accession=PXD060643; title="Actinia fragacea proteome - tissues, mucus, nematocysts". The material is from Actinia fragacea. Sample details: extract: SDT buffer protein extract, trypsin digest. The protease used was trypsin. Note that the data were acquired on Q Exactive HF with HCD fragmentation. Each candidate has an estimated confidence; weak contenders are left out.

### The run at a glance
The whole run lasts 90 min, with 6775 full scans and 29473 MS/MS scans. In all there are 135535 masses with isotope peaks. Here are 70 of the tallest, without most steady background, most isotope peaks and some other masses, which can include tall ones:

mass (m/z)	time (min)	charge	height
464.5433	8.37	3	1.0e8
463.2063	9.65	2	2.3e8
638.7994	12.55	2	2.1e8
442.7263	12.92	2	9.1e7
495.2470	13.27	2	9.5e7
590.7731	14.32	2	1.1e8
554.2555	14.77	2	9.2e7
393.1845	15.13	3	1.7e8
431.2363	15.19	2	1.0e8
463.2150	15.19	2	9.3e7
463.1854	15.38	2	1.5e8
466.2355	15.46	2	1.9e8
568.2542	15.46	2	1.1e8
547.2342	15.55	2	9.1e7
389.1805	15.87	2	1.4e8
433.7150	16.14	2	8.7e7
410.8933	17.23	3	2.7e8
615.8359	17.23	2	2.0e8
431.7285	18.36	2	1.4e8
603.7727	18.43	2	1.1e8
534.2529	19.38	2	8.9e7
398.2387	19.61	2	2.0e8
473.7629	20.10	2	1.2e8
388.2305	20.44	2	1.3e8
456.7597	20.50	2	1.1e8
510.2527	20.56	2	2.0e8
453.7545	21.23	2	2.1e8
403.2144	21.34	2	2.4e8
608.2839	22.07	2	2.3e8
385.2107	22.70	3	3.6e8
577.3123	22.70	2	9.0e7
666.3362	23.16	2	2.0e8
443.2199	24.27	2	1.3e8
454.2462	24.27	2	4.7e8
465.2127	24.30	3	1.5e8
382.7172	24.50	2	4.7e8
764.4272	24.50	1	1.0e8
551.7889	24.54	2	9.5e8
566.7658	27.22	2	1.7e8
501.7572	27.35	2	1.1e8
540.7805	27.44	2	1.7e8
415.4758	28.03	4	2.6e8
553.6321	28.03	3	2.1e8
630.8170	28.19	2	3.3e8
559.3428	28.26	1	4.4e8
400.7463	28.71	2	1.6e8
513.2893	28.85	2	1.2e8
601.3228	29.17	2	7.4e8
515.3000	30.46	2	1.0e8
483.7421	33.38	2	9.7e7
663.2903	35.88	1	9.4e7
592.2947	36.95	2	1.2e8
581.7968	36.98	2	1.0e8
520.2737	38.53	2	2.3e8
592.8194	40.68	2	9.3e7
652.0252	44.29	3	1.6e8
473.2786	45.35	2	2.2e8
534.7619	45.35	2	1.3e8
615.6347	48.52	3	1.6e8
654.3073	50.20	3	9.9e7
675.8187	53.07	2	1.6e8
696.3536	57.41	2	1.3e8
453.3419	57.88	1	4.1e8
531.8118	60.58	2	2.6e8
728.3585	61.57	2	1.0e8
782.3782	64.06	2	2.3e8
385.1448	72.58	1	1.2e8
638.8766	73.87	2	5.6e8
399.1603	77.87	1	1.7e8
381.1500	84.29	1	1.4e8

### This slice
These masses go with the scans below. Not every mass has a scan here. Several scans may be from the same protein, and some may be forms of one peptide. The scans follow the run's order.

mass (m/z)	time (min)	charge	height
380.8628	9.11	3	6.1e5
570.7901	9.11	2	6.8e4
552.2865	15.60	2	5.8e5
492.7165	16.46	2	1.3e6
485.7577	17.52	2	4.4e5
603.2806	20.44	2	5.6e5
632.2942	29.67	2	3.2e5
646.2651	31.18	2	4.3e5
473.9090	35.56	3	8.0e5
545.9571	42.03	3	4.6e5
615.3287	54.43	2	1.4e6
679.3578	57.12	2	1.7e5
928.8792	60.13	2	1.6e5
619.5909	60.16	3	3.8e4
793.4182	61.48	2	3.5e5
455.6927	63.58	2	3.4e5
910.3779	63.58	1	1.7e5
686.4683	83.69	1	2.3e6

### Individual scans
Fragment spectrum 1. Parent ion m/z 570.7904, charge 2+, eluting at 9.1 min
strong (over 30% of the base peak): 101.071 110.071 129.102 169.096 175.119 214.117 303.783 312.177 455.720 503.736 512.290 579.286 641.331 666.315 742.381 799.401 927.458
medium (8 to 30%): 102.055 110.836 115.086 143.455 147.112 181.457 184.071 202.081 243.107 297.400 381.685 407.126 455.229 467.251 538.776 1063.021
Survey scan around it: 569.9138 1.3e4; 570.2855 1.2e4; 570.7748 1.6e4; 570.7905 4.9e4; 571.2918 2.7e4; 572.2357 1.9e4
Fragment assignments:
175.119 y1
312.177 y2
512.290 y4
641.331 y5
742.381 y6
799.401 y7
927.458 y8
214.117 b2
455.229 y8-H2O^2
455.720 y8-NH3^2
243.107 internal NQ
101.071 imm. Q
102.055 imm. E
110.071 imm. H
Ranking: {"VNQGTESLHR": 0.99}
From: Vesicle transport through interaction with t-SNAREs homolog 1B-like (LOC116302722, A0A6P8IM80, Actinia tenebrosa)

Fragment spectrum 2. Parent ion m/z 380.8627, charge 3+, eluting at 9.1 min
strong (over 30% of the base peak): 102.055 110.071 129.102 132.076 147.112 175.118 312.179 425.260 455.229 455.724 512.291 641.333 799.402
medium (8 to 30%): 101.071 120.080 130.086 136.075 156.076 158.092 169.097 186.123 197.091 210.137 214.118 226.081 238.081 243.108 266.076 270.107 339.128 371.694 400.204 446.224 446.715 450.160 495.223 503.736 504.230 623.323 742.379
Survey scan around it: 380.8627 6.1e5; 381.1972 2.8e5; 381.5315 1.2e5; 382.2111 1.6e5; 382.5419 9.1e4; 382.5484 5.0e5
Same neutral mass as scan 1, in a different charge state and at about the same time. Recurring here: scan 1's b2, y1, y2, y4, y5, y6 and y7.
Fragment assignments:
175.118 y1
312.179 y2
425.260 y3
512.291 y4
641.333 y5
742.379 y6
371.694 y6^2
799.402 y7
400.204 y7^2
214.118 b2
158.092 y1-NH3
623.323 y5-H2O
455.229 y8-H2O^2
455.724 y8-NH3^2
197.091 b2-NH3
186.123 a2
243.108 internal NQ
101.071 imm. Q
102.055 imm. E
110.071 imm. H
Ranking: {"VNQGTESLHR": 0.99}
From: Vesicle transport through interaction with t-SNAREs homolog 1B-like (LOC116302722, A0A6P8IM80, Actinia tenebrosa)

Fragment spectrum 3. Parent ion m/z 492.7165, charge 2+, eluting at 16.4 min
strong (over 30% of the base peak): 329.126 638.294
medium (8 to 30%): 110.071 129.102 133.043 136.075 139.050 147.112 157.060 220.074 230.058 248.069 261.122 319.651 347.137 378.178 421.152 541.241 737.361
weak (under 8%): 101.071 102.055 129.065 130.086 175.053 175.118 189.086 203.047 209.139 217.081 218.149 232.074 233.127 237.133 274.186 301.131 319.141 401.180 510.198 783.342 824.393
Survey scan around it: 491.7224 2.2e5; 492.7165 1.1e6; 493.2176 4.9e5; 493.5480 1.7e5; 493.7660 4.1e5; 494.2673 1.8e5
Fragment assignments:
147.112 y1
218.149 y2
378.178 y3
541.241 y4
638.294 y5
319.651 y5^2
737.361 y6
824.393 y7
248.069 b2
347.137 b3
129.102 y1-H2O
130.086 y1-NH3
230.058 b2-H2O
329.126 b3-H2O
133.043 a1
220.074 a2
319.141 a3
232.074 internal C[Carbamidomethyl]A
233.127 internal PY-CO
261.122 internal PY
421.152 internal PYC[Carbamidomethyl]
136.075 imm. Y
Ranking: {"C[Carbamidomethyl]SVPYC[Carbamidomethyl]AK": 0.99}
From: Cysteine-rich motor neuron 1 protein-like (LOC116286641, A0A6P8GZY7, Actinia tenebrosa)

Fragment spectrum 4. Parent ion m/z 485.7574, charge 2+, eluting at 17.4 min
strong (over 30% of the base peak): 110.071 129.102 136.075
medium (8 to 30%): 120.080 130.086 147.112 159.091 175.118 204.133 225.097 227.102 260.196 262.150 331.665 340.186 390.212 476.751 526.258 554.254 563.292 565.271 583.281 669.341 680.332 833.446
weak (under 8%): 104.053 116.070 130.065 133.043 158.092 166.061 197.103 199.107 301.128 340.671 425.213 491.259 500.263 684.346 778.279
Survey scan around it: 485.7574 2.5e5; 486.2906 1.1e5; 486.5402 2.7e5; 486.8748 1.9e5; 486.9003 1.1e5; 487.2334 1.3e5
Fragment assignments:
147.112 y1
204.133 y2
390.212 y3
491.259 y4
833.446 y8
225.097 b2
129.102 y1-H2O
130.086 y1-NH3
563.292 b6-H2O
197.103 a2
476.751 parent-H2O^2
110.071 imm. H
159.091 imm. W
Ranking: {"HSAALTWGK": 0.99}
From: Adenylyl cyclase-associated protein 1-like isoform X1 (LOC116295482, A0A6P8HUW0, Actinia tenebrosa)

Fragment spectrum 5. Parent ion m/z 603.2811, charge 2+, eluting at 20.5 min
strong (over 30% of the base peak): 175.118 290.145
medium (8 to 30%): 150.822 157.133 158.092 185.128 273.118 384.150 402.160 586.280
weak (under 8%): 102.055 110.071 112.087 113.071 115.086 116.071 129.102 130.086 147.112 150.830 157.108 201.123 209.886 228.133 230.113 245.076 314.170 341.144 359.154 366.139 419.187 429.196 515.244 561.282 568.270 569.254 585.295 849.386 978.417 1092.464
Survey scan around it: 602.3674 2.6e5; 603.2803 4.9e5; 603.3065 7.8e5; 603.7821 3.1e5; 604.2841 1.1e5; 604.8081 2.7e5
Fragment assignments:
147.112 y1
849.386 y6
978.417 y7
1092.464 y8
228.133 b2
129.102 y1-H2O
130.086 y1-NH3
102.055 imm. E
110.071 imm. H
Ranking: {"INETHDYWK": 0.75}
From: Inorganic pyrophosphatase (LOC116288228, A0A6P8HE66, Actinia tenebrosa), if the peptide is right

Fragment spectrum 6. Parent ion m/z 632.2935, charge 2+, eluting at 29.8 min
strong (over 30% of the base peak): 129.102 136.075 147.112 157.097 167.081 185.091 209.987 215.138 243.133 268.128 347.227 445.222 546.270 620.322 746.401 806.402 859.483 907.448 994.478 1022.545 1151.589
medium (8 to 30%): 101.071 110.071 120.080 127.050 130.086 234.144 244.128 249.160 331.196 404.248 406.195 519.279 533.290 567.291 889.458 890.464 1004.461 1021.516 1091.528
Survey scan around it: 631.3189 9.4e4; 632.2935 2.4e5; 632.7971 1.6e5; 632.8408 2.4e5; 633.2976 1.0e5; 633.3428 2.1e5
Fragment assignments:
147.112 y1
347.227 y3
533.290 y5
620.322 y6
806.402 y7
907.448 y8
994.478 y9
1091.528 y10
546.270 y10^2
129.102 y1-H2O
130.086 y1-NH3
445.222 y4-NH3
Ranking: {"GDPSTWSADTVK": 0.99}
From: Uncharacterized protein LOC116305227 (LOC116305227, A0A6P8IVF0, Actinia tenebrosa)

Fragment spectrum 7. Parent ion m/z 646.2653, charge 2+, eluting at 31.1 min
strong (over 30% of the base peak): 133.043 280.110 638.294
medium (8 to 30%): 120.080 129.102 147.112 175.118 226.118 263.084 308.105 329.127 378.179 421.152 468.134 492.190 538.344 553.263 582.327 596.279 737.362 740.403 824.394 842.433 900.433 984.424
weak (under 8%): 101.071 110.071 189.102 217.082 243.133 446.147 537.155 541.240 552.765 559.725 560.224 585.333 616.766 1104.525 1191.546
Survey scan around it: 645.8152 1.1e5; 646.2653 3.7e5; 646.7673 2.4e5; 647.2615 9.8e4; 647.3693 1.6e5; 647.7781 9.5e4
Relative to scan 3, this peptide measures about 307.10 Da heavier. Recurring here: that scan's y1, y3, y4, y5, y6 and y7.
Fragment assignments:
147.112 y1
378.179 y3
541.240 y4
638.294 y5
737.362 y6
824.394 y7
984.424 y8
308.105 b2
468.134 b3
129.102 y1-H2O
537.155 b4-H2O
133.043 a1
280.110 a2
421.152 internal PYC[Carbamidomethyl]
492.190 internal PYC[Carbamidomethyl]A
120.080 imm. F
Ranking: {"C[Carbamidomethyl]FC[Carbamidomethyl]SVPYC[Carbamidomethyl]AK": 0.99}
From: Cysteine-rich motor neuron 1 protein-like (LOC116286641, A0A6P8GZY7, Actinia tenebrosa)

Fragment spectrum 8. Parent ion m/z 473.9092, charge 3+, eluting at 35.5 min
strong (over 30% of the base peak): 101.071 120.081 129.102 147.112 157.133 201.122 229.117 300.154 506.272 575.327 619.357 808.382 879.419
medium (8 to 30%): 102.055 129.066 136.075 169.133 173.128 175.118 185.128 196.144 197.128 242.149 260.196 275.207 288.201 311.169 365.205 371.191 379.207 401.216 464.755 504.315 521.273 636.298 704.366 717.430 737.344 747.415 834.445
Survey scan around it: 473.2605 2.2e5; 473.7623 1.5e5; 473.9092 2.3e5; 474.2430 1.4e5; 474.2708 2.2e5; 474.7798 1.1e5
Fragment assignments: no ion series assigned
Ranking: no confident match

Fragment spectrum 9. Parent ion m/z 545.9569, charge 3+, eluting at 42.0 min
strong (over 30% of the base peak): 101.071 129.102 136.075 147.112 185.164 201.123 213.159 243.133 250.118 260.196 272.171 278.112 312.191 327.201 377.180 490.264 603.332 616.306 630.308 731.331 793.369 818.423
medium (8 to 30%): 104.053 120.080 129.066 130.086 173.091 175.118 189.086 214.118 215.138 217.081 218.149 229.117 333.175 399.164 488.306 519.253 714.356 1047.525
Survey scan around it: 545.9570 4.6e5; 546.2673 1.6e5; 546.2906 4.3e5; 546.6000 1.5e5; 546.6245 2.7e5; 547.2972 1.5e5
Fragment assignments: no ion series assigned
Ranking: no reliable match

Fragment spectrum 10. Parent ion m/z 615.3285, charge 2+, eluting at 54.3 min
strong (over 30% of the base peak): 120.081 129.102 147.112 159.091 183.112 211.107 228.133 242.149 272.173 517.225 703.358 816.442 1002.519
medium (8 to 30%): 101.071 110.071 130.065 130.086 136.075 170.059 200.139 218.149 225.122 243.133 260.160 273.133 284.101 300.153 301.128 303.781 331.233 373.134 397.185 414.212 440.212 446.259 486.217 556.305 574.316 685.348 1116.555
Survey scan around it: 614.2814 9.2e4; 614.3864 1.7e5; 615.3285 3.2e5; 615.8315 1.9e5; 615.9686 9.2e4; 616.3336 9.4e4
Fragment assignments:
147.112 y1
218.149 y2
331.233 y3
446.259 y4
574.316 y5
703.358 y6
816.442 y7
1002.519 y8
1116.555 y9
228.133 b2
414.212 b3
129.102 y1-H2O
130.086 y1-NH3
556.305 y5-H2O
685.348 y6-H2O
211.107 b2-NH3
397.185 b3-NH3
200.139 a2
225.122 internal LE-H2O
243.133 internal LE
273.133 internal NW-CO
300.153 internal DLA
301.128 internal NW
373.134 internal EQD
486.217 internal LEQD
101.071 imm. Q
159.091 imm. W
Ranking: {"LNWLEQDLAK": 0.99}
From: Purple acid phosphatase (LOC116307841, A0A6P8J307, Actinia tenebrosa)

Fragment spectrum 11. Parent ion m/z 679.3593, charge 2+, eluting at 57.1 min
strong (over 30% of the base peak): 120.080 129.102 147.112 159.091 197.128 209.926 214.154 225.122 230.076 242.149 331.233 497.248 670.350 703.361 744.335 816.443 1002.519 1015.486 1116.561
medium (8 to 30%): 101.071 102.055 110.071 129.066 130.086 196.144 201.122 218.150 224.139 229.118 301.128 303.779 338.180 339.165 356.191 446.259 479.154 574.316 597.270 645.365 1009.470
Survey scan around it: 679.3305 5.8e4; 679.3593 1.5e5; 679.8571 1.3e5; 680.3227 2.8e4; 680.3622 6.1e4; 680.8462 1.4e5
Against scan 10, this peptide measures about 128.06 Da heavier. Recurring here: that scan's y2, y3, y4, y5, y6, y7, y8 and y9. Shifted by that mass: scan 10's b2 to 356.191 (b3 here).
Fragment assignments:
147.112 y1
218.150 y2
331.233 y3
446.259 y4
574.316 y5
703.361 y6
816.443 y7
1002.519 y8
1116.561 y9
242.149 b2
356.191 b3
129.102 y1-H2O
130.086 y1-NH3
201.122 y2-NH3
224.139 b2-H2O
225.122 b2-NH3
338.180 b3-H2O
339.165 b3-NH3
1009.470 b8-H2O
101.071 a1
214.154 a2
670.350 parent-H2O^2
229.118 internal DL
301.128 internal NW
102.055 imm. E
159.091 imm. W
Ranking: {"QLNWLEQDLAK": 0.99}
From: Purple acid phosphatase (LOC116307841, A0A6P8J307, Actinia tenebrosa)

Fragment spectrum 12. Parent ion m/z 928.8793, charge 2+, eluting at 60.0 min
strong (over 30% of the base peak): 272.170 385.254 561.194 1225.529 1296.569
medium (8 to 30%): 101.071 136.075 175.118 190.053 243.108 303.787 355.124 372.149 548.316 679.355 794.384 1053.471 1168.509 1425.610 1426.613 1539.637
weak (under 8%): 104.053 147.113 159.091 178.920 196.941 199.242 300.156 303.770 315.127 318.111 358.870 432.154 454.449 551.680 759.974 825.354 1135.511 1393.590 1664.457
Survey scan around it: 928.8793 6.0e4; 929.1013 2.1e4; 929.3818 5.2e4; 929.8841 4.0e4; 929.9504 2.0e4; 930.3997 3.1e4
Fragment assignments:
175.118 y1
272.170 y2
385.254 y3
548.316 y4
679.355 y5
794.384 y6
1168.509 y9
1225.529 y10
1296.569 y11
1425.610 y12
1539.637 y13
190.053 b1
318.111 b2
432.154 b3
561.194 b4
825.354 y14-H2O^2
243.108 internal QN
315.127 internal NEA
372.149 internal QNE
101.071 imm. Q
104.053 imm. M
136.075 imm. Y
1426.613 y12 iso1
Ranking: {"[Acetyl]-M[Oxidation]QNEAGDC[Carbamidomethyl]VDMYIPR": 0.99}
From: 40S ribosomal protein S21 (LOC116293629, A0A6P8HPF4, Actinia tenebrosa)

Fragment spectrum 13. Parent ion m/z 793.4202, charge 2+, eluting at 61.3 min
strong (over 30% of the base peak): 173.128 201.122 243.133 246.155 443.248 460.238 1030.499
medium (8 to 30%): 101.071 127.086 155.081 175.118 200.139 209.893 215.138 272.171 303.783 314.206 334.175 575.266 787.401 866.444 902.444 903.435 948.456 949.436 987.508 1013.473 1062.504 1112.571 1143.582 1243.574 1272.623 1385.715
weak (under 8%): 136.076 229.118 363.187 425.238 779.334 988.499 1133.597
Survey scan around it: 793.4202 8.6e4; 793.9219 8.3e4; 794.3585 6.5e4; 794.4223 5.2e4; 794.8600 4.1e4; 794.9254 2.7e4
Fragment assignments:
363.187 y3
460.238 y4
575.266 y5
902.444 y8
1030.499 y9
1143.582 y10
1272.623 y11
1385.715 y12
201.122 b2
314.206 b3
443.248 b4
1013.473 y9-NH3
425.238 b4-H2O
173.128 a2
215.138 internal IE-CO
229.118 internal DL
243.133 internal IE
101.071 imm. Q
Ranking: {"TVIEIQDLVDPSEK": 0.99}
From: Hypoxia up-regulated protein 1 (LOC116287920, A0A6P8H4W9, Actinia tenebrosa)

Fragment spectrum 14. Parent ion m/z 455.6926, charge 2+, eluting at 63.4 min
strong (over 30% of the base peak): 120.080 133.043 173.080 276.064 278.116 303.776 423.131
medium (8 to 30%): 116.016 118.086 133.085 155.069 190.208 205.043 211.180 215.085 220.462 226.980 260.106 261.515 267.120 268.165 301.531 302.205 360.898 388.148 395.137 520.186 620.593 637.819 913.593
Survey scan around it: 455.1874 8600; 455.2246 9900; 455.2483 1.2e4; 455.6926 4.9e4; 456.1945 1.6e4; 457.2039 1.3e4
Fragment assignments:
118.086 y1
278.116 y2
276.064 b2
423.131 b3
520.186 b4
260.106 y2-H2O
133.043 a1
395.137 a3
120.080 imm. F
Ranking: {"C[Carbamidomethyl]DFPIC[Carbamidomethyl]V": 0.95}
From: Cysteine-rich motor neuron 1 protein-like (LOC116286641, A0A6P8GZY7, Actinia tenebrosa)

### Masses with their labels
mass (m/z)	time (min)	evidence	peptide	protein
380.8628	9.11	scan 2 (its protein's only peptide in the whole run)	VNQGTESLHR	Vesicle transport through interaction with t-SNAREs homolog 1B-like (A0A6P8IM80) (rests on one peptide)
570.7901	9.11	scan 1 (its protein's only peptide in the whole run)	VNQGTESLHR	Vesicle transport through interaction with t-SNAREs homolog 1B-like (A0A6P8IM80) (rests on one peptide)
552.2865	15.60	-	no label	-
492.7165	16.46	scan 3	C[Carbamidomethyl]SVPYC[Carbamidomethyl]AK	Cysteine-rich motor neuron 1 protein-like (A0A6P8GZY7)
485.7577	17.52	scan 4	HSAALTWGK	Adenylyl cyclase-associated protein 1-like isoform X1 (A0A6P8HUW0)
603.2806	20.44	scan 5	INETHDYWK (uncertain)	Inorganic pyrophosphatase (A0A6P8HE66), if the peptide is right
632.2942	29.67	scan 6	GDPSTWSADTVK	Uncharacterized protein LOC116305227 (A0A6P8IVF0)
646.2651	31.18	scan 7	C[Carbamidomethyl]FC[Carbamidomethyl]SVPYC[Carbamidomethyl]AK	Cysteine-rich motor neuron 1 protein-like (A0A6P8GZY7)
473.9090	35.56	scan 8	no label	-
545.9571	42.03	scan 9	no label	-
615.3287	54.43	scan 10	LNWLEQDLAK	Purple acid phosphatase (A0A6P8J307)
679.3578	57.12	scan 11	QLNWLEQDLAK	Purple acid phosphatase (A0A6P8J307)
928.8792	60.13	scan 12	[Acetyl]-M[Oxidation]QNEAGDC[Carbamidomethyl]VDMYIPR	40S ribosomal protein S21 (A0A6P8HPF4)
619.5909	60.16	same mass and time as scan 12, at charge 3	[Acetyl]-M[Oxidation]QNEAGDC[Carbamidomethyl]VDMYIPR	40S ribosomal protein S21 (A0A6P8HPF4)
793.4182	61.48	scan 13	TVIEIQDLVDPSEK	Hypoxia up-regulated protein 1 (A0A6P8H4W9)
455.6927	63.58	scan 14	C[Carbamidomethyl]DFPIC[Carbamidomethyl]V	Cysteine-rich motor neuron 1 protein-like (A0A6P8GZY7)
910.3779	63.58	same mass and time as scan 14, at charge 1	C[Carbamidomethyl]DFPIC[Carbamidomethyl]V	Cysteine-rich motor neuron 1 protein-like (A0A6P8GZY7)
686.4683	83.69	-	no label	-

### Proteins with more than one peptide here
- Scans 3, 7 and 14: 3 peptides of Cysteine-rich motor neuron 1 protein-like (LOC116286641, A0A6P8GZY7, Actinia tenebrosa). These scans cover residues 92-101 and 169-175 of its 175 residues.
- Scans 10 and 11: 2 peptides of Purple acid phosphatase (LOC116307841, A0A6P8J307, Actinia tenebrosa). These scans cover residues 268-278 of its 429 residues.